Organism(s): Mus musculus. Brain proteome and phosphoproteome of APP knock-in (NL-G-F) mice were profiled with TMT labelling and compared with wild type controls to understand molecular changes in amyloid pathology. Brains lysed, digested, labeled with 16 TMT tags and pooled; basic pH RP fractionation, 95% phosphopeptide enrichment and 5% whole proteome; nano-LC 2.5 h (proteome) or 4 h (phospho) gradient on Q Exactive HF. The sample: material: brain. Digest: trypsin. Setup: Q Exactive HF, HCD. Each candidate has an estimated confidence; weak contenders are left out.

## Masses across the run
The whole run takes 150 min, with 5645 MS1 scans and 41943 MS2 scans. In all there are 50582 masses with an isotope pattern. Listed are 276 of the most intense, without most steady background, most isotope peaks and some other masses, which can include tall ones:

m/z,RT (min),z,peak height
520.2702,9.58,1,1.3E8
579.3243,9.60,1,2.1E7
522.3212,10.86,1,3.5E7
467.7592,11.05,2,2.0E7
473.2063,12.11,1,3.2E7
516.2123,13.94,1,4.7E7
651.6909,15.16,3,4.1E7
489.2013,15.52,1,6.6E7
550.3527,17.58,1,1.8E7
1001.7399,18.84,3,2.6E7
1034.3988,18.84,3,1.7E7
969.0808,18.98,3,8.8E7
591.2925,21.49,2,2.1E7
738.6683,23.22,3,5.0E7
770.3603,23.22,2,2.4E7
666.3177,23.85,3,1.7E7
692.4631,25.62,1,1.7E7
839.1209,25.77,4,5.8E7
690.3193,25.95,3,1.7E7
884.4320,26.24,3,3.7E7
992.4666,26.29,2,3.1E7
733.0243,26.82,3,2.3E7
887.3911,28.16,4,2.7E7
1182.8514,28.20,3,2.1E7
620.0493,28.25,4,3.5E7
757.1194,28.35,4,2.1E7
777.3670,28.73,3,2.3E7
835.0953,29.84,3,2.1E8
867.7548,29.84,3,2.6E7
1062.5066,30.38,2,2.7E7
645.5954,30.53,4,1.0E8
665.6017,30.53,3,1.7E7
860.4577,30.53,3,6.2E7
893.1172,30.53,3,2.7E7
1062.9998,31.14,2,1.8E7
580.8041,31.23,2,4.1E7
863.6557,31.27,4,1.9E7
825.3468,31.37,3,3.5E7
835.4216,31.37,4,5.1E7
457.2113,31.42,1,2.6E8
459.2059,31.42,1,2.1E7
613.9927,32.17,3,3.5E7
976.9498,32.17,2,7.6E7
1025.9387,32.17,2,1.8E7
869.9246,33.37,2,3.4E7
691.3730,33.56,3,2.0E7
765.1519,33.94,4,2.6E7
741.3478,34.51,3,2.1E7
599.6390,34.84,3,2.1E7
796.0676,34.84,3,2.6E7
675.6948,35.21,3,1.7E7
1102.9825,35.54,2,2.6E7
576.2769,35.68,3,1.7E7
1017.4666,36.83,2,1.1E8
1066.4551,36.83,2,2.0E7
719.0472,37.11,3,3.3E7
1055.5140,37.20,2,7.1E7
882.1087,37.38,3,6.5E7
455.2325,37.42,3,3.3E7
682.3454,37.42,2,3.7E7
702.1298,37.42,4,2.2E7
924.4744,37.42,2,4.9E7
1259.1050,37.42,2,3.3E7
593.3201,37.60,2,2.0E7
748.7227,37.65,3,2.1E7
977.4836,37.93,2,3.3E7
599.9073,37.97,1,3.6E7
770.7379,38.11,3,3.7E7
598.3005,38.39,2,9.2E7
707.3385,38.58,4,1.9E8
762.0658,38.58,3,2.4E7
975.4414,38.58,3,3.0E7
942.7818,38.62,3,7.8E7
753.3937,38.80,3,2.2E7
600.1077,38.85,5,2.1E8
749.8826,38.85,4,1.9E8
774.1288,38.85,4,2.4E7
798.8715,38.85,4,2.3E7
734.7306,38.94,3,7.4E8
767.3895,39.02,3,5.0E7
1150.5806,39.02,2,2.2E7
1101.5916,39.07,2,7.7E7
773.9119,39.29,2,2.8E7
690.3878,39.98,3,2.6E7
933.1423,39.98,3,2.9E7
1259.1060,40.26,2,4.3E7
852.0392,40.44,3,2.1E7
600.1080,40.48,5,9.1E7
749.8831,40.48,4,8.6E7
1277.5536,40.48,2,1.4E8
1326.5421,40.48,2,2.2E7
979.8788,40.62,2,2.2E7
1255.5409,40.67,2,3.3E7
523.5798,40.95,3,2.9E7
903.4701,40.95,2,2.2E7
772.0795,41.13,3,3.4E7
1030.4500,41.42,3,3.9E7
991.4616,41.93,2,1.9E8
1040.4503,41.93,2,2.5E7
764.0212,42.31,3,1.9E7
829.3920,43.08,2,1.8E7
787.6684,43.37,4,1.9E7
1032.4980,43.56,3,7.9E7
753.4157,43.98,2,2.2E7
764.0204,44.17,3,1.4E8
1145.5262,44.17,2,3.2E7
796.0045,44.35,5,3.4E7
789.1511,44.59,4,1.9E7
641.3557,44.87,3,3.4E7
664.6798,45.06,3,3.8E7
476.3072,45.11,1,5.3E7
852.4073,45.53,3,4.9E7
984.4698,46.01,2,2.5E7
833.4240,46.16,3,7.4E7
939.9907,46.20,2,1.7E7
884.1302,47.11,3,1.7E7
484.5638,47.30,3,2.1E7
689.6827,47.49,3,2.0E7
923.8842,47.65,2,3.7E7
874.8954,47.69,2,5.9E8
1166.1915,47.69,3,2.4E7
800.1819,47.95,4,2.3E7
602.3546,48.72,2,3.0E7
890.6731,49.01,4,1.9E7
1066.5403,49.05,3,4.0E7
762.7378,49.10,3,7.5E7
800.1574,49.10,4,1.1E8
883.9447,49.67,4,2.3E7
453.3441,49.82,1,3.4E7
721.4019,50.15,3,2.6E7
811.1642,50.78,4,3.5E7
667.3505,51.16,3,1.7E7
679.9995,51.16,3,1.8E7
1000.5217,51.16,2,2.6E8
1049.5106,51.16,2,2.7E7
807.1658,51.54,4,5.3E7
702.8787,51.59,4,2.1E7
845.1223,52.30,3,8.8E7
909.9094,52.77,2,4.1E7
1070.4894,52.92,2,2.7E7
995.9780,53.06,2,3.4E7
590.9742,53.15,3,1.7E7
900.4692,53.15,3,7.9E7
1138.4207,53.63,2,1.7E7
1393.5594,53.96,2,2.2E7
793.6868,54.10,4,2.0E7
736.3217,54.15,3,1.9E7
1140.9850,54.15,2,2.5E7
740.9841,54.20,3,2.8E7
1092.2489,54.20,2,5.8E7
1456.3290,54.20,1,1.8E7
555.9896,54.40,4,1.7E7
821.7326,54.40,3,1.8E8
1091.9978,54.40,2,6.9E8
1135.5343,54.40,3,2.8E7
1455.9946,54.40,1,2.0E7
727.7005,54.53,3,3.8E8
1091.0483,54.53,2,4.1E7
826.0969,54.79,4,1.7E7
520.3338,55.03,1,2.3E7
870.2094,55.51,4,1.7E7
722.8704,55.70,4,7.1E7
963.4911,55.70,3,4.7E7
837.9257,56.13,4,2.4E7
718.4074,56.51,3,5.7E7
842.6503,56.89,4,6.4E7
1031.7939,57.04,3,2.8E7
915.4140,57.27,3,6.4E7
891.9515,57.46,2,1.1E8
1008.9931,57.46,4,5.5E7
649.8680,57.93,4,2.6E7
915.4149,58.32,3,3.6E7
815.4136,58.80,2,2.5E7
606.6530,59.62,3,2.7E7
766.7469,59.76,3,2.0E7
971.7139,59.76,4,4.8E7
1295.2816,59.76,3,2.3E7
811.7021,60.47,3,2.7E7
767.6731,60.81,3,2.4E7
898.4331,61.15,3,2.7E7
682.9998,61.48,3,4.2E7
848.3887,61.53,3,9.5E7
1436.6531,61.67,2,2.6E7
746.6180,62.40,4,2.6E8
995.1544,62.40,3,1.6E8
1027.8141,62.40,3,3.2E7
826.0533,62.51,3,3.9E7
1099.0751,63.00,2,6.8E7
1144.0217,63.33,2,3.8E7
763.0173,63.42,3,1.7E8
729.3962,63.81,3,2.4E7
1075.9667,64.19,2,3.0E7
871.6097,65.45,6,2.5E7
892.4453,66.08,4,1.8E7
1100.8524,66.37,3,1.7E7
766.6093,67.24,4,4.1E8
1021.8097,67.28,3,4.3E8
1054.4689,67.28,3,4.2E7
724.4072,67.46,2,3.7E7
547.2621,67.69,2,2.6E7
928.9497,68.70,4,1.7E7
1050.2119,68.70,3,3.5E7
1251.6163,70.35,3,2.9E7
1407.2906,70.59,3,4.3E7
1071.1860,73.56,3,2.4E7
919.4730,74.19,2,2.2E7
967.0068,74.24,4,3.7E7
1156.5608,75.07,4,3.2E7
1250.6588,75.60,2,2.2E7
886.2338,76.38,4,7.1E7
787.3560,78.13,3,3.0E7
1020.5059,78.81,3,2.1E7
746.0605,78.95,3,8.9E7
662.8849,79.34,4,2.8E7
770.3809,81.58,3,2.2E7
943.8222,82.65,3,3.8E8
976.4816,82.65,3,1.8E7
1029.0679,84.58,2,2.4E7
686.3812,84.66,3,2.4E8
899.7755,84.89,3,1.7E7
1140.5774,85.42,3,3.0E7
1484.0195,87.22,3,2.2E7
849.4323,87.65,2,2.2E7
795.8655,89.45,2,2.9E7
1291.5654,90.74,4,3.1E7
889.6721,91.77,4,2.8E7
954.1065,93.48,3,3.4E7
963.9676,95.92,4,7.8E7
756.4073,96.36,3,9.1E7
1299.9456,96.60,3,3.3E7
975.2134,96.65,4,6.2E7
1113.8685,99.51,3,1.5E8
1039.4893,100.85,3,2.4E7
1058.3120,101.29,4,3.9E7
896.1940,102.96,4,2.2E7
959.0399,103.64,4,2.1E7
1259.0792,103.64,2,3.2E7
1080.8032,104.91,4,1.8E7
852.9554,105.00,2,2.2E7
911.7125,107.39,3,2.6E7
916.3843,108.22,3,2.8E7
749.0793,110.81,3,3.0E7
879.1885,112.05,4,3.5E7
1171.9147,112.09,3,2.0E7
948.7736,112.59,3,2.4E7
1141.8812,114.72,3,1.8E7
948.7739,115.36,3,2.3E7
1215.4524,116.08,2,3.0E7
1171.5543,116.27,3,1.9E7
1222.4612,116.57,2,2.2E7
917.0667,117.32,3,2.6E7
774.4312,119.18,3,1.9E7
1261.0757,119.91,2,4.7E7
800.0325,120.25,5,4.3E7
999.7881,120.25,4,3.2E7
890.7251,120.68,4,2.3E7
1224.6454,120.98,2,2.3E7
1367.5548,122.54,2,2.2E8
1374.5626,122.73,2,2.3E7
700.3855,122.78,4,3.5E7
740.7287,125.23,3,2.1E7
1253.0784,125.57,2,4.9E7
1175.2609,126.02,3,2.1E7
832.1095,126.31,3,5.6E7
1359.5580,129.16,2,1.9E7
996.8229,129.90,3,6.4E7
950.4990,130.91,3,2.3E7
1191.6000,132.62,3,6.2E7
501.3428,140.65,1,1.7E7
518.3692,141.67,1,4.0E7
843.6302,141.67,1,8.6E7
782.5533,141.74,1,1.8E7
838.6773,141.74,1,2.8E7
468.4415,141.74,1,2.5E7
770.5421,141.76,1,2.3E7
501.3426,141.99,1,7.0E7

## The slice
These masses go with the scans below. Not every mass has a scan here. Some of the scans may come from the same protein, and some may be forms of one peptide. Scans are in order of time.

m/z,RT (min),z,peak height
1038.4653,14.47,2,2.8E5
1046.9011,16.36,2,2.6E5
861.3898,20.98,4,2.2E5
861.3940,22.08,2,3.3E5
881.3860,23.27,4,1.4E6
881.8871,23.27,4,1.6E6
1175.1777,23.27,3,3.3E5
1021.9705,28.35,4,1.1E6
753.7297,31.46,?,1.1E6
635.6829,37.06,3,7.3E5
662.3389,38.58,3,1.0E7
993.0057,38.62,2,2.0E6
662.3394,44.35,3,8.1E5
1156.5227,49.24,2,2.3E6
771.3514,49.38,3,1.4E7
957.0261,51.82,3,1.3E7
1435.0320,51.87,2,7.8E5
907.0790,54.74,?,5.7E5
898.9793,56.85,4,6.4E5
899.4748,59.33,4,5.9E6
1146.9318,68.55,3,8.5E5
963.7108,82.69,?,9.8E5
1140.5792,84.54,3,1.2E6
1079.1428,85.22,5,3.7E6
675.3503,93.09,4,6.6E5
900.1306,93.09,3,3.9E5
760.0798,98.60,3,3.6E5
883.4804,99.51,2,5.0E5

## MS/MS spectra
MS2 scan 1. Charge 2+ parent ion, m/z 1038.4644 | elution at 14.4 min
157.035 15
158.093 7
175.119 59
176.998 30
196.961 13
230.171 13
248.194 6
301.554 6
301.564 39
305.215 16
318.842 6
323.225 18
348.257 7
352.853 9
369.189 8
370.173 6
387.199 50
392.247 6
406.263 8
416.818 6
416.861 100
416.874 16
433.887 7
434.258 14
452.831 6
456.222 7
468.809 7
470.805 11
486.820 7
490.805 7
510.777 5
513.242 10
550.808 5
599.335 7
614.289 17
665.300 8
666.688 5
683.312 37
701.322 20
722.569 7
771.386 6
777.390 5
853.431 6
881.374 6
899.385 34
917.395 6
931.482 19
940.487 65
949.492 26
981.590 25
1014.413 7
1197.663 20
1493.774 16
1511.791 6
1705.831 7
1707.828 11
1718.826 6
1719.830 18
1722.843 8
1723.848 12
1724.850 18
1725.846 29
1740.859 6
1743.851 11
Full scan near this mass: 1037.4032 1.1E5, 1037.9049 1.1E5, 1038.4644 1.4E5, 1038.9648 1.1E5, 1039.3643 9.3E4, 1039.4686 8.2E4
Marked peaks: y1 +R 175.119, y3 +PD 387.199, b1 +[TMTpro]-E 434.258, b3 +K[TMTpro]D 981.590, b5 +TD 1197.663, y1-NH3 158.093, y3-H2O 369.189, y3-NH3 370.173, y4-H3PO4 456.222, y5-H3PO4 513.242, y6-H3PO4 614.289, a1 406.263, cleaved tag 305.215
Candidates, best first:
1) [TMTpro]-EK[TMTpro]DTDS[Phospho]TGS[Phospho]PDR (confidence 0.55)
2) [TMTpro]-EK[TMTpro]DT[Phospho]DSTGS[Phospho]PDR (confidence 0.25)

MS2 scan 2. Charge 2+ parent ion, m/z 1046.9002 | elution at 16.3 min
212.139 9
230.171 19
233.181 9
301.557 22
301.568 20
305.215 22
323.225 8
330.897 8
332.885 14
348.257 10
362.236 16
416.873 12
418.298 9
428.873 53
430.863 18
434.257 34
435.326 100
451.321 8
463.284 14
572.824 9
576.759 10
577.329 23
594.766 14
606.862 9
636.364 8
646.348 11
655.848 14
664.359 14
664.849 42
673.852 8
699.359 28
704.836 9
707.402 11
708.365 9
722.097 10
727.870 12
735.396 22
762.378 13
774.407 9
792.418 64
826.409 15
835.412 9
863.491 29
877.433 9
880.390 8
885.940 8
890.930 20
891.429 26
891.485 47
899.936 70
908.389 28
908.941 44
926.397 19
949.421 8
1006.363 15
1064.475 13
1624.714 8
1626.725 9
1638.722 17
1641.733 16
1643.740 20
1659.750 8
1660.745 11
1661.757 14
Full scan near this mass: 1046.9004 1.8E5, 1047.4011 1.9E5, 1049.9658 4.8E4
Marked peaks: b1 +[TMTpro]-G 362.236, b2 +T 463.284, b3 +N 577.329, b4 +S 664.359, b5 +A 735.396, b6 +G 792.418, b7 +V 891.485, b9(2+) +PR 572.824, b4-H2O 646.348, b6-H2O 774.407, b11-H3PO4(2+) 664.849, b11-H2O(2+) 704.836, a4 636.364, a5 707.402, a7 863.491, cleaved tag 305.215
Candidates, best first:
1) [TMTpro]-GTNSAGVPRS[Phospho]DS[Phospho]GS[Phospho]QE (confidence 0.35)

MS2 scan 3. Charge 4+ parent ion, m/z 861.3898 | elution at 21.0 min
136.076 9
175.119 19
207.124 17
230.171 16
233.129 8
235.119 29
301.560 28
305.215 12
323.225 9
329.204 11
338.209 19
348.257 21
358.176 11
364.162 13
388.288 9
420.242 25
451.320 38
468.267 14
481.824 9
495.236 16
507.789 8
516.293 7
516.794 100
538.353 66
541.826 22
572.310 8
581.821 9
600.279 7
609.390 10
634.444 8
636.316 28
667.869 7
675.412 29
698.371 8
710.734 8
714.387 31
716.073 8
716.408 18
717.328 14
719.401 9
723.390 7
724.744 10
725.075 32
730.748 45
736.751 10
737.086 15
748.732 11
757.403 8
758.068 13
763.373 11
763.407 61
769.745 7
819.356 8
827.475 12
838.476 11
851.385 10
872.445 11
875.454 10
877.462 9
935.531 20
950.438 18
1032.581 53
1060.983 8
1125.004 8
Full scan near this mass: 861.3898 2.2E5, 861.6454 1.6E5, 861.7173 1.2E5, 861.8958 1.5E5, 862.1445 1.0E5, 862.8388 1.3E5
Marked peaks: y1 +K[TMTpro] 451.320, y2 +S 538.353, y3 +H 675.412, y3(2+) 338.209, y4 +Y 838.476, y5 +P 935.531, y5(2+) 468.267, y6 +P 1032.581, y6(2+) 516.794, y9(2+) +PHE 698.371, b1 +[TMTpro]-D 420.242, b3 +TD 636.316, y3-H2O(2+) 329.204, y6-H2O(2+) 507.789, y7-H2O(2+) 572.310, b7-H3PO4 950.438, b11-H3PO4(2+) 717.328, b13-H3PO4(2+) 819.356, internal PH-CO 207.124, internal PH 235.119, internal PPY 358.176, internal PHE 364.162, internal PPYH 495.236, immonium Y 136.076, cleaved tag 305.215
Candidates, best first:
1) [TMTpro]-DTDSTGS[Phospho]PDRDGM[Oxidation]QPSPHEPPYHSK[TMTpro] (confidence 0.55)
2) [TMTpro]-DTDS[Phospho]TGSPDRDGM[Oxidation]QPSPHEPPYHSK[TMTpro] (confidence 0.20)
3) [TMTpro]-DTDST[Phospho]GSPDRDGM[Oxidation]QPSPHEPPYHSK[TMTpro] (confidence 0.10)

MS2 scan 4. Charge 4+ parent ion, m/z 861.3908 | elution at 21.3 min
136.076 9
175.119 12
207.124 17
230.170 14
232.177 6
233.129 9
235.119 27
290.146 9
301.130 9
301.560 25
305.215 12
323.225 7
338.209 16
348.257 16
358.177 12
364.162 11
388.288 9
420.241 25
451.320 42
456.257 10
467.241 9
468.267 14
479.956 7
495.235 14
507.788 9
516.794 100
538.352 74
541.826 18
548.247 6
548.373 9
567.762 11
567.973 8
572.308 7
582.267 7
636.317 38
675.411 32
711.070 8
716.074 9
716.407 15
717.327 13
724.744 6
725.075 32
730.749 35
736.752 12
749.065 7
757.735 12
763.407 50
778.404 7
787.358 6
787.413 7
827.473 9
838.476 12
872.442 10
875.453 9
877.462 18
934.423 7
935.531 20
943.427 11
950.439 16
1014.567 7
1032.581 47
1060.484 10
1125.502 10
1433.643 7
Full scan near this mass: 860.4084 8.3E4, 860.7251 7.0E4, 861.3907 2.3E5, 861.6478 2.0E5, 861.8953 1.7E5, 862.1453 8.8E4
Marked peaks: y1 +K[TMTpro] 451.320, y2 +S 538.352, y3 +H 675.411, y3(2+) 338.209, y4 +Y 838.476, y5 +P 935.531, y5(2+) 468.267, y6 +P 1032.581, y6(2+) 516.794, b1 +[TMTpro]-D 420.241, b3 +TD 636.317, y6-H2O 1014.567, y6-H2O(2+) 507.788, y7-H2O(2+) 572.308, b7-H3PO4 950.439, b11-H3PO4 1433.643, b11-H3PO4(2+) 717.327, internal PH-CO 207.124, internal PH 235.119, internal YH 301.130, internal PPY 358.177, internal PHE 364.162, internal PPYH 495.235, internal PSPHE 548.247, internal PPYHS 582.267, immonium Y 136.076, cleaved tag 305.215
Candidates, best first:
1) [TMTpro]-DTDSTGS[Phospho]PDRDGM[Oxidation]QPSPHEPPYHSK[TMTpro] (confidence 0.60)
2) [TMTpro]-DTDS[Phospho]TGSPDRDGM[Oxidation]QPSPHEPPYHSK[TMTpro] (confidence 0.15)
3) [TMTpro]-DTDST[Phospho]GSPDRDGM[Oxidation]QPSPHEPPYHSK[TMTpro] (confidence 0.10)

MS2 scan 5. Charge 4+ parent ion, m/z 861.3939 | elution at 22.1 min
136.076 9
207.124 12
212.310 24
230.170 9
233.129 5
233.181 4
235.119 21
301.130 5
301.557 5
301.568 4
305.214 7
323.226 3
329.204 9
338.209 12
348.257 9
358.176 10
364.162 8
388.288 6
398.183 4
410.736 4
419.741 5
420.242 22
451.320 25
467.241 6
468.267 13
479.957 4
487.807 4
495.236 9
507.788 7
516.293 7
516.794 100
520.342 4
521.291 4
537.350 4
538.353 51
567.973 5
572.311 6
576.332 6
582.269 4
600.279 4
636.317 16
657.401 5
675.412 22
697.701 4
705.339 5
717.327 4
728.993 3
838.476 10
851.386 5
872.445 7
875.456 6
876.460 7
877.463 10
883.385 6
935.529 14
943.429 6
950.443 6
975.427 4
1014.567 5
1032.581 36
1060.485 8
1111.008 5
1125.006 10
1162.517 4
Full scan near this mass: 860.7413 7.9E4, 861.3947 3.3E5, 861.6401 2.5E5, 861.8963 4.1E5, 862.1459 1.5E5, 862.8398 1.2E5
Marked peaks: y1 +K[TMTpro] 451.320, y2 +S 538.353, y3 +H 675.412, y3(2+) 338.209, y4 +Y 838.476, y4(2+) 419.741, y5 +P 935.529, y5(2+) 468.267, y6 +P 1032.581, y6(2+) 516.794, b1 +[TMTpro]-D 420.242, b2 +T 521.291, b3 +D 636.317, y2-H2O 520.342, y3-H2O 657.401, y3-H2O(2+) 329.204, y4-H2O(2+) 410.736, y6-H2O 1014.567, y6-H2O(2+) 507.788, y7-H2O(2+) 572.311, b4-H3PO4 705.339, b7-H3PO4 950.443, b9-H3PO4 1162.517, b11-H3PO4(2+) 717.327, b14-H3PO4(2+) 883.385, b16-H3PO4(2+) 975.427, internal PH-CO 207.124, internal PH 235.119, internal YH 301.130, internal PPY 358.176, internal PHE 364.162, internal PYH 398.183, internal PPYH 495.236, internal PPYHS 582.269, immonium Y 136.076, cleaved tag 305.214
Candidates, best first:
1) [TMTpro]-DTDS[Phospho]TGSPDRDGM[Oxidation]QPSPHEPPYHSK[TMTpro] (confidence 0.45)
2) [TMTpro]-DTDSTGS[Phospho]PDRDGM[Oxidation]QPSPHEPPYHSK[TMTpro] (confidence 0.40)
3) [TMTpro]-DTDST[Phospho]GSPDRDGM[Oxidation]QPSPHEPPYHSK[TMTpro] (confidence 0.10)

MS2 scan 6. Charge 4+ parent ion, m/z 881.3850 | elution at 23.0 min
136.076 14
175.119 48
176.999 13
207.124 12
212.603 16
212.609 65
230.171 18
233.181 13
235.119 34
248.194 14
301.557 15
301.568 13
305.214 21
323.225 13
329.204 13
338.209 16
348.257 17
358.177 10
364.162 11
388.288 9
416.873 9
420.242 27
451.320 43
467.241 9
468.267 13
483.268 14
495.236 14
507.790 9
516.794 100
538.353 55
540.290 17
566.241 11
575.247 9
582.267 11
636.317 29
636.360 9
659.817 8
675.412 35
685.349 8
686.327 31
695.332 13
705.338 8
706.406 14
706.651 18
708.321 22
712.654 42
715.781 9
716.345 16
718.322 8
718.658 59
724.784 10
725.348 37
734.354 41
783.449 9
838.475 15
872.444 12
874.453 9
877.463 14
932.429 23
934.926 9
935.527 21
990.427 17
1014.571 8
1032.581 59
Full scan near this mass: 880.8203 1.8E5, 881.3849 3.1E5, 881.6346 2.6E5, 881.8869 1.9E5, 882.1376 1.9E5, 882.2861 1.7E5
Marked peaks: y1 +K[TMTpro] 451.320, y2 +S 538.353, y3 +H 675.412, y3(2+) 338.209, y4 +Y 838.475, y5 +P 935.527, y5(2+) 468.267, y6 +P 1032.581, y6(2+) 516.794, b1 +[TMTpro]-D 420.242, b3 +TD 636.317, y3-H2O(2+) 329.204, y6-H2O 1014.571, y6-H2O(2+) 507.790, b4-H3PO4 705.338, b10-H3PO4(2+) 659.817, internal PPY 358.177, internal PHE 364.162, internal PPYH 495.236, internal PPYHS 582.267, immonium Y 136.076, cleaved tag 305.214
Candidates, best first:
1) [TMTpro]-DTDS[Phospho]TGSPDRDGM[Oxidation]QPS[Phospho]PHEPPYHSK[TMTpro] (confidence 0.35)
2) [TMTpro]-DTDSTGS[Phospho]PDRDGM[Oxidation]QPS[Phospho]PHEPPYHSK[TMTpro] (confidence 0.30)
3) [TMTpro]-DTDST[Phospho]GSPDRDGM[Oxidation]QPS[Phospho]PHEPPYHSK[TMTpro] (confidence 0.10)
4) [TMTpro]-DTDS[Phospho]TGS[Phospho]PDRDGM[Oxidation]QPSPHEPPYHSK[TMTpro] (confidence 0.10)

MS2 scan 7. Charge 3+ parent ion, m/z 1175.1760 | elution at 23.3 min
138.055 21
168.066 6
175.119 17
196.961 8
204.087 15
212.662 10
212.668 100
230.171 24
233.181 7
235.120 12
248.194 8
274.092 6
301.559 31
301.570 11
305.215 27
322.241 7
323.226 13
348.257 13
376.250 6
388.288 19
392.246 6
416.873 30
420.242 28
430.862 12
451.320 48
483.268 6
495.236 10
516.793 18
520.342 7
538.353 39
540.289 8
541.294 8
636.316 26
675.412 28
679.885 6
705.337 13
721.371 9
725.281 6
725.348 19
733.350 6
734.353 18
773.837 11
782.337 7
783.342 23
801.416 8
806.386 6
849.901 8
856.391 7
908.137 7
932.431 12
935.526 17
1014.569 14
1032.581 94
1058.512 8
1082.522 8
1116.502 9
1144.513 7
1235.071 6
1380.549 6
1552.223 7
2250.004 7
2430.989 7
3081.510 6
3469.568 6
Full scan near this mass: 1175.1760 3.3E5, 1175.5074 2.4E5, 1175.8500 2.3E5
Marked peaks: y1 +K[TMTpro] 451.320, y2 +S 538.353, y3 +H 675.412, y5 +PY 935.526, y6 +P 1032.581, y6(2+) 516.793, b1 +[TMTpro]-D 420.242, b3 +TD 636.316, y2-H2O 520.342, y6-H2O 1014.569, b4-H3PO4 705.337, b5-H3PO4 806.386, a1 392.246, internal PPYH 495.236, cleaved tag 305.215
Candidates, best first:
1) [TMTpro]-DTDS[Phospho]TGS[Phospho]PDRDGM[Oxidation]QPSPHEPPYHSK[TMTpro] selected as M+1 (confidence 0.25)
2) [TMTpro]-DTDS[Phospho]TGSPDRDGM[Oxidation]QPS[Phospho]PHEPPYHSK[TMTpro] selected as M+1 (confidence 0.25)
3) [TMTpro]-DTDSTGS[Phospho]PDRDGM[Oxidation]QPS[Phospho]PHEPPYHSK[TMTpro] selected as M+1 (confidence 0.15)
4) [TMTpro]-DTDST[Phospho]GS[Phospho]PDRDGM[Oxidation]QPSPHEPPYHSK[TMTpro] selected as M+1 (confidence 0.10)

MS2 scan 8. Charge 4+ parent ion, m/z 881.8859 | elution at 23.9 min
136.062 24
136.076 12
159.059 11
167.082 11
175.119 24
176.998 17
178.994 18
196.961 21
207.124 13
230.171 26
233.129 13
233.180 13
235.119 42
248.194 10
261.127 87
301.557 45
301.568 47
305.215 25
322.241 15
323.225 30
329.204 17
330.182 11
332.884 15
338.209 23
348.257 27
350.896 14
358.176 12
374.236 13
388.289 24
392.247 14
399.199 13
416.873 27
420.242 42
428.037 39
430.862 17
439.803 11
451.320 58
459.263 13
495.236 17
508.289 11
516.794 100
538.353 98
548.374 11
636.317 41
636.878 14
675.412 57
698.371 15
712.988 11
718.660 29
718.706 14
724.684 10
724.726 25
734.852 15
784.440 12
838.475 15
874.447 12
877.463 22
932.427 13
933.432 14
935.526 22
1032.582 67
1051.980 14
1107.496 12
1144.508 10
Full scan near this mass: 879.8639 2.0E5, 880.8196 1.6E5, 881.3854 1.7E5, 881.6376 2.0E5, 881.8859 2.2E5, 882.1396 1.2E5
Marked peaks: y1 +K[TMTpro] 451.320, y2 +S 538.353, y3 +H 675.412, y3(2+) 338.209, y4 +Y 838.475, y5 +P 935.526, y6 +P 1032.582, y6(2+) 516.794, y9(2+) +PHE 698.371, b1 +[TMTpro]-D 420.242, b3 +TD 636.317, y3-H2O(2+) 329.204, y5-H2O(2+) 459.263, a1 392.247, internal PPY 358.176, internal PPYH 495.236, immonium Y 136.076, cleaved tag 305.215
Candidates, best first:
1) [TMTpro]-DTDSTGS[Phospho]PDRDGM[Oxidation]QPS[Phospho]PHEPPYHSK[TMTpro] selected as M+2 (confidence 0.35)
2) [TMTpro]-DTDS[Phospho]TGSPDRDGM[Oxidation]QPS[Phospho]PHEPPYHSK[TMTpro] selected as M+2 (confidence 0.15)
3) [TMTpro]-DTDST[Phospho]GSPDRDGM[Oxidation]QPS[Phospho]PHEPPYHSK[TMTpro] selected as M+2 (confidence 0.10)
4) [TMTpro]-DTDS[Phospho]TGS[Phospho]PDRDGM[Oxidation]QPSPHEPPYHSK[TMTpro] selected as M+2 (confidence 0.10)

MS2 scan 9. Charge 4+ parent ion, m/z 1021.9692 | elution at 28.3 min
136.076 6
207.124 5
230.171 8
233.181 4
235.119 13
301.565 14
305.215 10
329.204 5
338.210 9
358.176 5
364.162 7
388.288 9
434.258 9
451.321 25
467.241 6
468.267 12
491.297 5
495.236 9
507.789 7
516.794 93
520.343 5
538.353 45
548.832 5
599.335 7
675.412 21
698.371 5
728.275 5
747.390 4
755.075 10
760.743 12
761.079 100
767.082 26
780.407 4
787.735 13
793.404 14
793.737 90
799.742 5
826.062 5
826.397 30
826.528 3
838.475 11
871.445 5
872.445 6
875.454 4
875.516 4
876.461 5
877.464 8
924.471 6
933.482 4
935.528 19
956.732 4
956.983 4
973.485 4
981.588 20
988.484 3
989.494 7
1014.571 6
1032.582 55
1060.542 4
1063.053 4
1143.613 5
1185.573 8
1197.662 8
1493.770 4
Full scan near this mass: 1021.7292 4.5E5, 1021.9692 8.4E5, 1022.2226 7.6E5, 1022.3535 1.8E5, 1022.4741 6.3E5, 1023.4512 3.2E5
Marked peaks: y1 +K[TMTpro] 451.321, y2 +S 538.353, y3 +H 675.412, y3(2+) 338.210, y4 +Y 838.475, y5 +P 935.528, y5(2+) 468.267, y6 +P 1032.582, y6(2+) 516.794, y9(2+) +PHE 698.371, b1 +[TMTpro]-E 434.258, b3 +K[TMTpro]D 981.588, b3(2+) 491.297, b5 +TD 1197.662, b5(2+) 599.335, y2-H2O 520.343, y3-H2O(2+) 329.204, y6-H2O 1014.571, y6-H2O(2+) 507.789, y7-H2O 1143.613, internal PH-CO 207.124, internal PH 235.119, internal PPY 358.176, internal PHE 364.162, internal PPYH 495.236, immonium Y 136.076, cleaved tag 305.215
Candidates, best first:
1) [TMTpro]-EK[TMTpro]DTDSTGS[Phospho]PDRDGM[Oxidation]QPS[Phospho]PHEPPYHSK[TMTpro] selected as M+1 (confidence 0.40)
2) [TMTpro]-EK[TMTpro]DTDS[Phospho]TGSPDRDGM[Oxidation]QPS[Phospho]PHEPPYHSK[TMTpro] selected as M+1 (confidence 0.15)
3) [TMTpro]-EK[TMTpro]DTDST[Phospho]GSPDRDGM[Oxidation]QPS[Phospho]PHEPPYHSK[TMTpro] selected as M+1 (confidence 0.10)
4) [TMTpro]-EK[TMTpro]DTDS[Phospho]TGS[Phospho]PDRDGM[Oxidation]QPSPHEPPYHSK[TMTpro] selected as M+1 (confidence 0.10)

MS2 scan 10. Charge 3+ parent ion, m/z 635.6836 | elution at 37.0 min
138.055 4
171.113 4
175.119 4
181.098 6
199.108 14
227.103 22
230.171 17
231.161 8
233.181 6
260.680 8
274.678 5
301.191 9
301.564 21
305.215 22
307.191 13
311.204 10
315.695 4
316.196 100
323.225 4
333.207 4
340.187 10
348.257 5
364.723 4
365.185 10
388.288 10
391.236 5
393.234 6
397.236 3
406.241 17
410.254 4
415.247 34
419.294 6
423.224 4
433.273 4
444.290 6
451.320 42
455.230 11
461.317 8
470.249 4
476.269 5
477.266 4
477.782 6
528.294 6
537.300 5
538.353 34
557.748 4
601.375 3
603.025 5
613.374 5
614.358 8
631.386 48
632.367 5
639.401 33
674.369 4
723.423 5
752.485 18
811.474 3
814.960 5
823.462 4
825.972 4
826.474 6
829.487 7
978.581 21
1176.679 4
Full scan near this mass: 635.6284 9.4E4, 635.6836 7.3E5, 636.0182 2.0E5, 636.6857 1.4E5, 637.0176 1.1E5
Marked peaks: y1 +K[TMTpro] 451.320, y2 +S 538.353, y3 +T 639.401, y4 +L 752.485, y6 +PE 978.581, y8 +PT 1176.679, b1 +[TMTpro]-R 461.317, b1(2+) 231.161, b2(2+) +S 274.678, b3(2+) +T[Phospho] 365.185, b3-H3PO4 631.386, b3-H3PO4(2+) 316.196, b4-H3PO4(2+) 364.723, b5-H3PO4 829.487, b5-H3PO4(2+) 415.247, b5-H2O(2+) 455.230, b7-H3PO4(2+) 528.294, p-H3PO4(3+) 603.025, internal PT-CO 171.113, internal PT-H2O 181.098, internal PT 199.108, internal PE 227.103, internal PEL 340.187, cleaved tag 305.215
Candidates, best first:
1) [TMTpro]-RST[Phospho]PTPELTSK[TMTpro] (confidence 0.95)

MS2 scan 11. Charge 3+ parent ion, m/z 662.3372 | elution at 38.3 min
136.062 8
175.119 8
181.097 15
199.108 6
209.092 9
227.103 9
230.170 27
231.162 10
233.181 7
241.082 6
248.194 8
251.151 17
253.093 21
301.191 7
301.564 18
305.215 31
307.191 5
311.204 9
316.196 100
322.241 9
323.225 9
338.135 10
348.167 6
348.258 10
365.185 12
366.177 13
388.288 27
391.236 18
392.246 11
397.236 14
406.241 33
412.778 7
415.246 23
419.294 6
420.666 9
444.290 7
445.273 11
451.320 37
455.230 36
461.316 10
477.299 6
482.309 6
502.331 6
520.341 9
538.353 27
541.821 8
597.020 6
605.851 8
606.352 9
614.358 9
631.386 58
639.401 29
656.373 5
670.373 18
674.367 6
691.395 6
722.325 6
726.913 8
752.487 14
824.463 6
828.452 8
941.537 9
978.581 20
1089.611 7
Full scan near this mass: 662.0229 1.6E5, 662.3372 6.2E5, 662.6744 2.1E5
Compared with scan 10, the neutral mass is about 79.96 Da heavier. Recurring here: scan 10's b1, b1(2+), b3(2+), y1, y2, y3, y4 and y6.
Marked peaks: y1 +K[TMTpro] 451.320, y2 +S 538.353, y3 +T 639.401, y4 +L 752.487, y6 +PE 978.581, b1 +[TMTpro]-R 461.316, b1(2+) 231.162, b3(2+) +ST[Phospho] 365.185, y2-H2O 520.341, b3-H3PO4 631.386, b3-H3PO4(2+) 316.196, b5-H3PO4(2+) 455.230, cleaved tag 305.215
Candidates, best first:
1) [TMTpro]-RST[Phospho]PT[Phospho]PELTSK[TMTpro] (confidence 0.90)
2) [TMTpro]-RS[Phospho]TPT[Phospho]PELTSK[TMTpro] (confidence 0.05)

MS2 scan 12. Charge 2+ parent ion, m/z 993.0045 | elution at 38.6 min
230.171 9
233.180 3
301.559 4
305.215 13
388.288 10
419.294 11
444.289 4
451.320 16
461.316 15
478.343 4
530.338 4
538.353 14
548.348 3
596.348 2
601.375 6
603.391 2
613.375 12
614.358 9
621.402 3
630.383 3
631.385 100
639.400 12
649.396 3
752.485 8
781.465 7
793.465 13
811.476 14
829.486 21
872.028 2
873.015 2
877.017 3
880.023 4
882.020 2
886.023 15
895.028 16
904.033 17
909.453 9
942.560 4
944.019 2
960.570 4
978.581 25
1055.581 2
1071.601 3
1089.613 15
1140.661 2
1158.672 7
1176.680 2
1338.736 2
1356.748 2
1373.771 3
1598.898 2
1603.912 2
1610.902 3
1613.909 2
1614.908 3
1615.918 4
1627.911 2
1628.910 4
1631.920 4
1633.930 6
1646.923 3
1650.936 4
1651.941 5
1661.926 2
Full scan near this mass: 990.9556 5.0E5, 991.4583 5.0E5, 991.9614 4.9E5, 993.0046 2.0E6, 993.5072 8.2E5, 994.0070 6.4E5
Same neutral mass as scan 11, at another charge and at about the same time. The peaks in common include scan 11's b1, y1, y2, y3, y4 and y6.
Marked peaks: y1 +K[TMTpro] 451.320, y2 +S 538.353, y3 +T 639.400, y4 +L 752.485, y6 +PE 978.581, b1 +[TMTpro]-R 461.316, b2 +S 548.348, y6-H2O 960.570, y8-H3PO4 1158.672, b2-H2O 530.338, b3-H3PO4 631.385, b5-H3PO4 909.453, p-H3PO4(2+) 944.019, cleaved tag 305.215
Candidates, best first:
1) [TMTpro]-RST[Phospho]PT[Phospho]PELTSK[TMTpro] (confidence 0.98)

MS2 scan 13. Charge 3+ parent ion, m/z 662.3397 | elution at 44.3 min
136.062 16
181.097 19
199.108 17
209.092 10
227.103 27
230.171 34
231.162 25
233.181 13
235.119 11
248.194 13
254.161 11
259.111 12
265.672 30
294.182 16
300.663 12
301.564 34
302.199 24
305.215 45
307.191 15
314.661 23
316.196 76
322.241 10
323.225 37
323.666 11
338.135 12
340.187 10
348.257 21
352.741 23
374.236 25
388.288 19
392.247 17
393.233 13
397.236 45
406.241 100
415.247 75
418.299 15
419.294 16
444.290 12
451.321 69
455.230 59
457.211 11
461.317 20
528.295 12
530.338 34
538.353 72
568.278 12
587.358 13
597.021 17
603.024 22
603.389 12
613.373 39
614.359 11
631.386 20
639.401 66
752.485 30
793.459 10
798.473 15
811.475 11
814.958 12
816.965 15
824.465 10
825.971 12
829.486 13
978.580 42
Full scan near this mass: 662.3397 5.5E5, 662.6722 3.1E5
Same neutral mass as scan 12, in a different charge state, but 6 min later. A modification may sit on another residue here, which would move the fragments between the two sites. Recurring here: that scan's b1, y1, y2, y3, y4 and y6.
Marked peaks: y1 +K[TMTpro] 451.321, y2 +S 538.353, y3 +T 639.401, y4 +L 752.485, y6 +PE 978.580, b1 +[TMTpro]-R 461.317, b1(2+) 231.162, b2(2+) +S[Phospho] 314.661, b2-H3PO4 530.338, b2-H3PO4(2+) 265.672, b3-H3PO4 631.386, b3-H3PO4(2+) 316.196, b5-H3PO4(2+) 455.230, b7-H3PO4(2+) 568.278, internal PEL 340.187, cleaved tag 305.215
Candidates, best first:
1) [TMTpro]-RS[Phospho]TPT[Phospho]PELTSK[TMTpro] (confidence 0.95)
2) [TMTpro]-RST[Phospho]PT[Phospho]PELTSK[TMTpro] (confidence 0.05)

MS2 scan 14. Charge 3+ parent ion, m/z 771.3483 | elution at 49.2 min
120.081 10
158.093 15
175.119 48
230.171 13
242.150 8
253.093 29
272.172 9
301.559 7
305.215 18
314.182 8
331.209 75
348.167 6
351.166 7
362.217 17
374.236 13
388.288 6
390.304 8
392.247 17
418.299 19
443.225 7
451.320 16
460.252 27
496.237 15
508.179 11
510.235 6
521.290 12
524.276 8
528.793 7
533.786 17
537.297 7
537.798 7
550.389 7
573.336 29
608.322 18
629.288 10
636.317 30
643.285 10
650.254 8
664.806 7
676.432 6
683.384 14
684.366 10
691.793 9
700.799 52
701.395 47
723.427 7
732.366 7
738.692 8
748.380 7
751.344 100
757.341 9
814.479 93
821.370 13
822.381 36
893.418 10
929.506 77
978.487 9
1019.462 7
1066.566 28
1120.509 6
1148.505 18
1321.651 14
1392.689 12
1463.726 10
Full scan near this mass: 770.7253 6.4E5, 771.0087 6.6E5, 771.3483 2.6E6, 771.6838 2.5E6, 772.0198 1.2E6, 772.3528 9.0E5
Marked peaks: y1 +R 175.119, y3 +GV 331.209, y4 +E 460.252, y5 +I 573.336, y6 +Q 701.395, y7 +I 814.479, y8 +D 929.506, y9 +H 1066.566, y9(2+) 533.786, b1 +[TMTpro]-S 392.247, b2 +E 521.290, b3 +D 636.317, b4 +D 751.344, b5 +A 822.381, b6 +A 893.418, y1-NH3 158.093, y3-NH3 314.182, y4-NH3 443.225, y6-H2O 683.384, y6-NH3 684.366, y12-H3PO4 1321.651, y13-H3PO4 1392.689, y14-H3PO4 1463.726, y14-H3PO4(2+) 732.366, b8-H3PO4 1019.462, b9-H3PO4 1148.505, b10-H3PO4(2+) 643.285, b11-H3PO4(2+) 700.799, b12-H3PO4(2+) 757.341, b13-H3PO4(2+) 821.370, a3 608.322, p-H3PO4(3+) 738.692, internal IQ 242.150, internal HD 253.093, cleaved tag 305.215
Candidates, best first:
1) [TMTpro]-SEDDAAS[Phospho]GEHDIQIEGVR (confidence 0.99)

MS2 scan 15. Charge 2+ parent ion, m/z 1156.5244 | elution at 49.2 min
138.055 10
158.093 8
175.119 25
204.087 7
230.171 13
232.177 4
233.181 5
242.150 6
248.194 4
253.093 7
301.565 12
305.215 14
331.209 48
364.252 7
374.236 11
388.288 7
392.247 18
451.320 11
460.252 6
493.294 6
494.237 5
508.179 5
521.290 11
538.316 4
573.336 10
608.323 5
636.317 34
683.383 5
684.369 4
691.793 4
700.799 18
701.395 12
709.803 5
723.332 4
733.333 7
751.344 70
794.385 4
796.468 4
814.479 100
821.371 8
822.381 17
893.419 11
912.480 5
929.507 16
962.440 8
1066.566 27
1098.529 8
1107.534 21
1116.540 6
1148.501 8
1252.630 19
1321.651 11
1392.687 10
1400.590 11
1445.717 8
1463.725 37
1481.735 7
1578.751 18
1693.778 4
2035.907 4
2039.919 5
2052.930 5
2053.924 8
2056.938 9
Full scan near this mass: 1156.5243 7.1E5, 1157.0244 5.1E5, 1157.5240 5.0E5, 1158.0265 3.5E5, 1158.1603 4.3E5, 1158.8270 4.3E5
The same neutral mass as scan 14, at another charge and at about the same time. Shared peaks include that scan's y1, y3, y4, y5, y6, y7, y8 and y9.
Marked peaks: y1 +R 175.119, y3 +GV 331.209, y4 +E 460.252, y5 +I 573.336, y6 +Q 701.395, y7 +I 814.479, y8 +D 929.507, y9 +H 1066.566, y11 +GE 1252.630, b1 +[TMTpro]-S 392.247, b2 +E 521.290, b3 +D 636.317, b4 +D 751.344, b5 +A 822.381, b6 +A 893.419, y1-NH3 158.093, y6-H2O 683.383, y6-NH3 684.369, y7-H2O 796.468, y8-NH3 912.480, y12-H3PO4 1321.651, y13-H3PO4 1392.687, y14-H3PO4 1463.725, y15-H3PO4 1578.751, y16-H3PO4 1693.778, b4-H2O 733.333, b7-H3PO4 962.440, b9-H3PO4 1148.501, b11-H3PO4 1400.590, b11-H3PO4(2+) 700.799, b13-H3PO4(2+) 821.371, a1 364.252, a2 493.294, a3 608.323, a5 794.385, p-H3PO4(2+) 1107.534, internal IQ 242.150, internal HD 253.093, internal HDIQ 494.237, cleaved tag 305.215
Candidates, best first:
1) [TMTpro]-SEDDAAS[Phospho]GEHDIQIEGVR (confidence 0.99)

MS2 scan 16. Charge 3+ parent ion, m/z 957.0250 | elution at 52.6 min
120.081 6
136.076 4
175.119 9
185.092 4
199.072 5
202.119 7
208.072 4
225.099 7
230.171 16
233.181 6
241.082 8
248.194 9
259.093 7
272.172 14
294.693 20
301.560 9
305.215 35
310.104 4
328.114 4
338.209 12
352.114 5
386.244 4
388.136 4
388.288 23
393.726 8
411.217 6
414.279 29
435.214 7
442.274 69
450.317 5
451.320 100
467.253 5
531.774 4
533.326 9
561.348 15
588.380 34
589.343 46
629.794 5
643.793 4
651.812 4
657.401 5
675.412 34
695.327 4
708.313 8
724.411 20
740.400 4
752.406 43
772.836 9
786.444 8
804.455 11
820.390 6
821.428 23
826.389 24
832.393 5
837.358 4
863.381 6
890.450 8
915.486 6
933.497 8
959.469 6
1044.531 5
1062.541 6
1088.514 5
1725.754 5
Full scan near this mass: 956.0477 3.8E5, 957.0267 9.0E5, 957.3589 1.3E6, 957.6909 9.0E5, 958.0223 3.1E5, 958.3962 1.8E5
Marked peaks: y1 +K[TMTpro] 451.320, y2 +H 588.380, y2(2+) 294.693, y3 +S 675.412, y3(2+) 338.209, y4 +E 804.455, y5 +E 933.497, y5(2+) 467.253, y6 +E 1062.541, y6(2+) 531.774, b1 +[TMTpro]-H 442.274, b2 +F 589.343, b3 +Y 752.406, y3-H2O 657.401, y4-H2O 786.444, y4-H2O(2+) 393.726, y5-H2O 915.486, y6-H2O 1044.531, y8-H2O(2+) 651.812, y9-H3PO4(2+) 695.327, b4-H3PO4 821.428, b4-H3PO4(2+) 411.217, a1 414.279, a2 561.348, a3 724.411, internal SH 225.099, internal EE-H2O 241.082, internal EE 259.093, internal EEE 388.136, immonium F 120.081, immonium Y 136.076, cleaved tag 305.215
Candidates, best first:
1) [TMTpro]-HFYS[Phospho]S[Phospho]S[Phospho]ES[Phospho]EEEEESHK[TMTpro] (confidence 0.95)

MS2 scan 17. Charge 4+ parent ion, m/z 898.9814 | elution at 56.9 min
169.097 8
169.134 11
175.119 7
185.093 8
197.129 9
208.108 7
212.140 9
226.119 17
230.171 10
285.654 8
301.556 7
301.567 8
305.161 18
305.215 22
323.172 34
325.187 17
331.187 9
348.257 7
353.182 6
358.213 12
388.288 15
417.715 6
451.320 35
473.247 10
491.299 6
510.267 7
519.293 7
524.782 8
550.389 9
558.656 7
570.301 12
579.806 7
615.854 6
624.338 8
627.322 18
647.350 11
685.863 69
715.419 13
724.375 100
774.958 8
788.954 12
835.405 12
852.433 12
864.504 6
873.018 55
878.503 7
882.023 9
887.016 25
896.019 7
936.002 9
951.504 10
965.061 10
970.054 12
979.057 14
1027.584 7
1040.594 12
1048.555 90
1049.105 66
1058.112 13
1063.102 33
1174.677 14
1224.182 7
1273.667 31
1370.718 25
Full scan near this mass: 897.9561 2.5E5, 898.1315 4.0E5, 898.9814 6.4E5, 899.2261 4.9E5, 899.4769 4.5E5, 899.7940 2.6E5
Marked peaks: y1 +R 175.119, y5 473.247, y6 +P 570.301, y6(2+) 285.654, y7 +G 627.322, y8 +P 724.375, y9 +Q 852.433, y10 +V 951.504, y11 +P 1048.555, y11(2+) 524.782, y13 +PQ 1273.667, y14 +P 1370.718, y14(2+) 685.863, b15(2+) 936.002, b15(3+) 624.338, y7-H2O(2+) 305.161, y9-NH3 835.405, y9-H2O(2+) 417.715, y12-H2O(2+) 579.806, b4-H3PO4 715.419, b4-H3PO4(2+) 358.213, b13-H3PO4(2+) 788.954, b15-H3PO4(2+) 887.016, b17-H3PO4(2+) 979.057, b18-H3PO4(2+) 1027.584, b19-H3PO4(2+) 1063.102, b22-H3PO4(2+) 1224.182, internal PA 169.097, internal PV-CO 169.134, internal PS 185.093, internal PV 197.129, internal PQ 226.119, internal PPQ 323.172, internal QPV 325.187, internal PSPA 353.182, internal PPQPV 519.293, internal PPQPVQ 647.350, cleaved tag 305.215
Candidates, best first:
1) [TMTpro]-RANS[Phospho]VQAARPAPAPVPSPAPPQPVQPGPPGGSR (confidence 0.90)

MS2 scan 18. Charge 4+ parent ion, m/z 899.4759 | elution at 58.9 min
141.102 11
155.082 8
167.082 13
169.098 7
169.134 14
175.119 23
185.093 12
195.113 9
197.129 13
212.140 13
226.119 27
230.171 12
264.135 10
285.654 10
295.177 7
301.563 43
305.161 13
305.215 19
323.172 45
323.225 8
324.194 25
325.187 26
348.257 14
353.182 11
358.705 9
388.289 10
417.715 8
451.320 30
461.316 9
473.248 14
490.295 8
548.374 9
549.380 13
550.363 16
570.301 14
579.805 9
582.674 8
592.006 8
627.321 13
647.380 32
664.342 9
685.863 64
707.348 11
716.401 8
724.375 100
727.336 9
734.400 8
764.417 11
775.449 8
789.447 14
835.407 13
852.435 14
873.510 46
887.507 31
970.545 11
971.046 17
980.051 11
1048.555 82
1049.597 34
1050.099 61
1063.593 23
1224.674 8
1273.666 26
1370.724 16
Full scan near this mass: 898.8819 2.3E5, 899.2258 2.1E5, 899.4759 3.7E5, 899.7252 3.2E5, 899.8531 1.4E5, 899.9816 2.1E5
Marked peaks: y1 +R 175.119, y5 473.248, y6 +P 570.301, y6(2+) 285.654, y7 +G 627.321, y8 +P 724.375, y9 +Q 852.435, y11 +PV 1048.555, y13 +PQ 1273.666, y14 +P 1370.724, y14(2+) 685.863, b1 +[TMTpro]-R 461.316, b3 +AN[Deamidated] 647.380, b3(2+) 324.194, y7-H2O(2+) 305.161, y8-NH3 707.348, y9-NH3 835.407, y9-H2O(2+) 417.715, y12-H2O(2+) 579.805, b4-H3PO4 716.401, b4-H3PO4(2+) 358.705, b13-H3PO4(2+) 789.447, b15-H3PO4(2+) 887.507, b19-H3PO4(2+) 1063.593, b22-H3PO4(2+) 1224.674, internal PA-CO 141.102, internal PG 155.082, internal PS-H2O 167.082, internal PA 169.098, internal PV-CO 169.134, internal PS 185.093, internal PP 195.113, internal PV 197.129, internal PQ 226.119, internal PPQ 323.172, internal QPV 325.187, internal PSPA 353.182, cleaved tag 305.215
Candidates, best first:
1) [TMTpro]-RAN[Deamidated]S[Phospho]VQAARPAPAPVPSPAPPQPVQPGPPGGSR selected as M+1 (confidence 0.90)

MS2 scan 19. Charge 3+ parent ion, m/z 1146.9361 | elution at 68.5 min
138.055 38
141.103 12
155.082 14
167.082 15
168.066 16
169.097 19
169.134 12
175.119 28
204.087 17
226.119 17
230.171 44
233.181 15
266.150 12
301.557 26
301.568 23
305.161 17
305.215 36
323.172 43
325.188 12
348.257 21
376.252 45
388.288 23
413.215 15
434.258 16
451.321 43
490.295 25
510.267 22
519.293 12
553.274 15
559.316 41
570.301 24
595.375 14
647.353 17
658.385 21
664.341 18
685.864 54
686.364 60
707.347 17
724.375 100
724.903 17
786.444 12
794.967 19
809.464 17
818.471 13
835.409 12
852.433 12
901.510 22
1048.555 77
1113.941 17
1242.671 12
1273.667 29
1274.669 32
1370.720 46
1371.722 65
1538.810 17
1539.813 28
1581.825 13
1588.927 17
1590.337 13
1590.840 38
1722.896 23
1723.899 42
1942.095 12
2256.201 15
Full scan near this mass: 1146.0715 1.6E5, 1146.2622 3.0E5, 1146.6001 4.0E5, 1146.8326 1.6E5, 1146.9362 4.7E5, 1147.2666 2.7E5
Marked peaks: y1 +R 175.119, y6 570.301, y8 +PG 724.375, y9 +Q 852.433, y11 +PV 1048.555, y13 +PQ 1273.667, y14 +P 1370.720, y14(2+) 685.864, y16 +PA 1538.810, y18 +PS 1722.896, b1 +[TMTpro]-A 376.252, b2 +N 490.295, y6-NH3 553.274, y7-H2O(2+) 305.161, y8-NH3 707.347, y9-NH3 835.409, b3-H3PO4 559.316, b4-H3PO4 658.385, b5-H3PO4 786.444, a1 348.257, internal PAP 266.150, internal PPQ 323.172, internal QPV 325.188, internal PPQPV 519.293, internal PPQPVQ 647.353, cleaved tag 305.215, y14(2+) isotope 686.364, y13 isotope 1274.669, y14 isotope 1371.722, y16 isotope 1539.813, y18 isotope 1723.899
Candidates, best first:
1) [TMTpro]-ANS[Phospho]VQAARPAPAPVPSPAPPQPVQPGPPGGSR selected as M+2 (confidence 0.90)

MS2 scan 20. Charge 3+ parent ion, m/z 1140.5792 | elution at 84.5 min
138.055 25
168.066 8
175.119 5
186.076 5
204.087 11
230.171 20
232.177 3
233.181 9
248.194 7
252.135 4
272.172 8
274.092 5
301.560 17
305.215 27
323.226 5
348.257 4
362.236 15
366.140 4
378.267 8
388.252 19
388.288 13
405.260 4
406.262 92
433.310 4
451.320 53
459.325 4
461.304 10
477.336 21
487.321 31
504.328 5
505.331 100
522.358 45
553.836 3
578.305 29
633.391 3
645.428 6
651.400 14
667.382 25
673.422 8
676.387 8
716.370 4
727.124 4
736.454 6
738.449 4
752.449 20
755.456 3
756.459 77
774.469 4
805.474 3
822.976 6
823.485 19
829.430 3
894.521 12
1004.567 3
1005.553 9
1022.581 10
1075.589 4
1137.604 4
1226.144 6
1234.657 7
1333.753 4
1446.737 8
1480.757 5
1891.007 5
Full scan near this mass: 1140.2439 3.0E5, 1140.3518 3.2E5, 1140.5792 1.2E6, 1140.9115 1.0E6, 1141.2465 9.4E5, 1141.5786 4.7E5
Marked peaks: y1 +K[TMTpro] 451.320, y2 +A 522.358, y3 +E 651.400, y4 +T 752.449, y5 +A 823.485, y6 +A 894.521, y7 +Q 1022.581, y8 +D 1137.604, y12 1480.757, y16 1891.007, b1 +[TMTpro]-T 406.262, b2 +V 505.331, b4 +PA 673.422, y1-H2O 433.310, y3-H2O 633.391, y5-H2O 805.474, y7-H2O 1004.567, y7-NH3 1005.553, y22-H3PO4(2+) 1234.657, b2-H2O 487.321, b5-H3PO4 756.459, b8-H3PO4(2+) 553.836, b11-H3PO4(2+) 716.370, a1 378.267, a2 477.336, a4 645.428, cleaved tag 305.215
Candidates, best first:
1) [TMTpro]-TVPAT[Phospho]PPRTGS[Phospho]PLTVATGNDQAATEAK[TMTpro] (confidence 0.75)
2) [TMTpro]-TVPAT[Phospho]PPRT[Phospho]GSPLTVATGNDQAATEAK[TMTpro] (confidence 0.10)
3) [TMTpro]-TVPAT[Phospho]PPRTGSPLT[Phospho]VATGNDQAATEAK[TMTpro] (confidence 0.05)

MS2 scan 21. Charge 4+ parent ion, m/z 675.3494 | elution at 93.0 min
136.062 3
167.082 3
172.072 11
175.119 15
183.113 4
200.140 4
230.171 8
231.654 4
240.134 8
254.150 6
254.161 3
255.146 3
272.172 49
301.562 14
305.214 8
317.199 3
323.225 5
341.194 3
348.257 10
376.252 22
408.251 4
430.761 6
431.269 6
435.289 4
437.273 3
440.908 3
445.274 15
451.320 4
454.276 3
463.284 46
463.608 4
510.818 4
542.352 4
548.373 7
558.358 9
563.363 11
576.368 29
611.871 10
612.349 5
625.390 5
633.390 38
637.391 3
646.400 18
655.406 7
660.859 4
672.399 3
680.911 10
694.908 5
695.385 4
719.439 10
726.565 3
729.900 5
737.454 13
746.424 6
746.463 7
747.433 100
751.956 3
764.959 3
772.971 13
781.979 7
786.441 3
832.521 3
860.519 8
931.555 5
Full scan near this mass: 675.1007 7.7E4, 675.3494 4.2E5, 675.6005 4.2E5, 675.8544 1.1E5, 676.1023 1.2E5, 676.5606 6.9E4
Marked peaks: y1 +R 175.119, y2 +P 272.172, y7(2+) 612.349, b1 +[TMTpro]-A 376.252, b2 +S 463.284, b3 +I 576.368, b4 +G 633.390, b5 +N 747.433, b6 +I 860.519, b7 +A 931.555, y2-H2O 254.161, y2-NH3 255.146, y3-H3PO4 341.194, y7-H3PO4(2+) 563.363, y9-H3PO4(2+) 695.385, b2-H2O 445.274, b3-H2O 558.358, a1 348.257, a2 435.289, a3 548.373, a5 719.439, a6 832.521, internal GN 172.072, cleaved tag 305.214
Candidates, best first:
1) [TMTpro]-ASIGNIALS[Phospho]PS[Phospho]PVRK[TMTpro]S[Phospho]PR (confidence 0.95)

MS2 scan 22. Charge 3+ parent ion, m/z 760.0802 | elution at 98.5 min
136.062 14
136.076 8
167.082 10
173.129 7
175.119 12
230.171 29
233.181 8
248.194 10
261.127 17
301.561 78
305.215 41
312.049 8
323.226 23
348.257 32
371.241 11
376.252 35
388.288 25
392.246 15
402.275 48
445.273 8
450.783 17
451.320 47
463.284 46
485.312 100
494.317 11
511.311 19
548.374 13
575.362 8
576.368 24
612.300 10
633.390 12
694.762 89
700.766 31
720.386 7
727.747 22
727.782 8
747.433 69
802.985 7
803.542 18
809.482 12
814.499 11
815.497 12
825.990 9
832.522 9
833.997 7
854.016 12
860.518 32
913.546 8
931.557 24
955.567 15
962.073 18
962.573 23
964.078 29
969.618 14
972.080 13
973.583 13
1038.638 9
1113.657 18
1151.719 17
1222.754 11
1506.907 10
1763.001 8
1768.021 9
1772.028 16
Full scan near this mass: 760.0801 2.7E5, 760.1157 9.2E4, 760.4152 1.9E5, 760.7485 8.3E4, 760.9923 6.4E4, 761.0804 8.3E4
Against scan 21, the neutral mass is about 420.15 Da lighter. The peaks in common include scan 21's b1, b2, b3, b4, b5, b6 and b7. Moved by the same mass, divided by the ion's charge: scan 21's y7(2+) to 402.275 (y4(2+) here).
Marked peaks: y1 +K[TMTpro] 451.320, y4 +PVR 803.542, y4(2+) 402.275, b1 +[TMTpro]-A 376.252, b2 +S 463.284, b3 +I 576.368, b4 +G 633.390, b5 +N 747.433, b6 +I 860.518, b7 +A 931.557, y6-H3PO4 969.618, y6-H3PO4(2+) 485.312, b2-H2O 445.273, b7-H2O 913.546, b9-H3PO4 1113.657, a1 348.257, a3 548.374, a6 832.522, cleaved tag 305.215
Candidates, best first:
1) [TMTpro]-ASIGNIALS[Phospho]PS[Phospho]PVRK[TMTpro] (confidence 0.99)

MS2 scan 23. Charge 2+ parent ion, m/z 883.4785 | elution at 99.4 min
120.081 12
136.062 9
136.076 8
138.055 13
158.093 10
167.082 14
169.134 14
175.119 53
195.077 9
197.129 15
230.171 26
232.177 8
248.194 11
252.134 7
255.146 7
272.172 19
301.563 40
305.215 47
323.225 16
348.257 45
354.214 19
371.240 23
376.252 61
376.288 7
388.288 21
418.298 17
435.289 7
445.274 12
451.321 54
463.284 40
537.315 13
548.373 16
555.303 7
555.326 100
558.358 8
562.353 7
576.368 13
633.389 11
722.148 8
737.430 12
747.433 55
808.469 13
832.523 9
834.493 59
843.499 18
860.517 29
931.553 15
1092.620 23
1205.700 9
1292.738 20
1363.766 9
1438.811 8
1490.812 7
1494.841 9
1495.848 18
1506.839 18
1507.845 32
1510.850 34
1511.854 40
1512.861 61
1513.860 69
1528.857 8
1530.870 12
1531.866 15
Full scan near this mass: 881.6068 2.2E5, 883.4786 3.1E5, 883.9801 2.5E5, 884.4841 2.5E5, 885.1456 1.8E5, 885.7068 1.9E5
Relative to scan 22, this peptide measures about 512.28 Da lighter. Recurring here: that scan's b1, b2, b3, b4, b5, b6 and b7.
Marked peaks: y1 +R 175.119, y3 +PV 371.240, y5 +PS 555.326, b1 +[TMTpro]-A 376.252, b2 +S 463.284, b3 +I 576.368, b4 +G 633.389, b5 +N 747.433, b6 +I 860.517, b7 +A 931.553, y1-NH3 158.093, y3-NH3 354.214, y5-H2O 537.315, y7-H3PO4 737.430, y8-H3PO4 808.469, y11-H3PO4 1092.620, y12-H3PO4 1205.700, y13-H3PO4 1292.738, b2-H2O 445.274, b3-H2O 558.358, a1 348.257, a2 435.289, a3 548.373, a6 832.523, p-H3PO4(2+) 834.493, internal PV-CO 169.134, internal PV 197.129, cleaved tag 305.215
Candidates, best first:
1) [TMTpro]-ASIGNIALS[Phospho]PSPVR (confidence 0.98)

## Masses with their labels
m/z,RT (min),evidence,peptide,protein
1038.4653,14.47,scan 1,[TMTpro]-EK[TMTpro]DTDS[Phospho]TGS[Phospho]PDR (site uncertain),Sgip1
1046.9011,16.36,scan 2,[TMTpro]-GTNSAGVPRS[Phospho]DS[Phospho]GS[Phospho]QE (only a guess),"Svop, if the peptide is right"
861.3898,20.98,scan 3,[TMTpro]-DTDSTGS[Phospho]PDRDGM[Oxidation]QPSPHEPPYHSK[TMTpro] (site uncertain),Sgip1
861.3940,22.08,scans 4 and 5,[TMTpro]-DTDSTGS[Phospho]PDRDGM[Oxidation]QPSPHEPPYHSK[TMTpro] (site uncertain),Sgip1
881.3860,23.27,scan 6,[TMTpro]-DTDS[Phospho]TGSPDRDGM[Oxidation]QPS[Phospho]PHEPPYHSK[TMTpro] (site uncertain),Sgip1
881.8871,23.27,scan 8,[TMTpro]-DTDSTGS[Phospho]PDRDGM[Oxidation]QPS[Phospho]PHEPPYHSK[TMTpro] selected as M+2 (only a guess),"Sgip1, if the peptide is right"
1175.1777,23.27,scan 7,[TMTpro]-DTDS[Phospho]TGS[Phospho]PDRDGM[Oxidation]QPSPHEPPYHSK[TMTpro] selected as M+1 (only a guess),"Sgip1, if the peptide is right"
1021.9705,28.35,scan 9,[TMTpro]-EK[TMTpro]DTDSTGS[Phospho]PDRDGM[Oxidation]QPS[Phospho]PHEPPYHSK[TMTpro] selected as M+1 (only a guess),"Sgip1, if the peptide is right"
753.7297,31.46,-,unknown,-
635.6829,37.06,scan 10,[TMTpro]-RST[Phospho]PTPELTSK[TMTpro],Sgip1
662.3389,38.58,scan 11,[TMTpro]-RST[Phospho]PT[Phospho]PELTSK[TMTpro] (site uncertain),Sgip1
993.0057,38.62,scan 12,[TMTpro]-RST[Phospho]PT[Phospho]PELTSK[TMTpro],Sgip1
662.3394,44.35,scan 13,[TMTpro]-RS[Phospho]TPT[Phospho]PELTSK[TMTpro] (site uncertain),Sgip1
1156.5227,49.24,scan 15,[TMTpro]-SEDDAAS[Phospho]GEHDIQIEGVR,Svop
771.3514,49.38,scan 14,[TMTpro]-SEDDAAS[Phospho]GEHDIQIEGVR,Svop
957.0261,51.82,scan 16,[TMTpro]-HFYS[Phospho]S[Phospho]S[Phospho]ES[Phospho]EEEEESHK[TMTpro],Sgip1
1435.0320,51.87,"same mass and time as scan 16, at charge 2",[TMTpro]-HFYS[Phospho]S[Phospho]S[Phospho]ES[Phospho]EEEEESHK[TMTpro],Sgip1
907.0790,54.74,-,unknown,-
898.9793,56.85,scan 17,[TMTpro]-RANS[Phospho]VQAARPAPAPVPSPAPPQPVQPGPPGGSR,Rph3a
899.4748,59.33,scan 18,[TMTpro]-RAN[Deamidated]S[Phospho]VQAARPAPAPVPSPAPPQPVQPGPPGGSR selected as M+1,Rph3a
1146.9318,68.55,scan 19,[TMTpro]-ANS[Phospho]VQAARPAPAPVPSPAPPQPVQPGPPGGSR selected as M+2,Rph3a
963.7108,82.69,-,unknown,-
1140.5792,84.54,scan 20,[TMTpro]-TVPAT[Phospho]PPRTGS[Phospho]PLTVATGNDQAATEAK[TMTpro] (site uncertain),Sgip1
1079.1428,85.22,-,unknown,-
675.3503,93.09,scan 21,[TMTpro]-ASIGNIALS[Phospho]PS[Phospho]PVRK[TMTpro]S[Phospho]PR,Sgip1
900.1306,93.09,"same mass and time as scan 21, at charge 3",[TMTpro]-ASIGNIALS[Phospho]PS[Phospho]PVRK[TMTpro]S[Phospho]PR,Sgip1
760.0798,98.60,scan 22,[TMTpro]-ASIGNIALS[Phospho]PS[Phospho]PVRK[TMTpro],Sgip1
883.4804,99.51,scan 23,[TMTpro]-ASIGNIALS[Phospho]PSPVR,Sgip1

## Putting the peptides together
- Scans 1, 3, 4, 5, 6, 10, 11, 12, 13, 16, 20, 21, 22 and 23: 8 peptides of SH3-containing GRB2-like protein 3-interacting protein 1 (Sgip1, Q8VD37). These scans cover residues 19-45, 100-115, 141-158, 178-188 and 255-281 of its 806 residues. Scans 7, 8 and 9 may belong here too.
- Scans 17, 18 and 19: 2 peptides of Rabphilin-3A (Rph3a, P47708). These scans cover residues 268-300 of its 681 residues.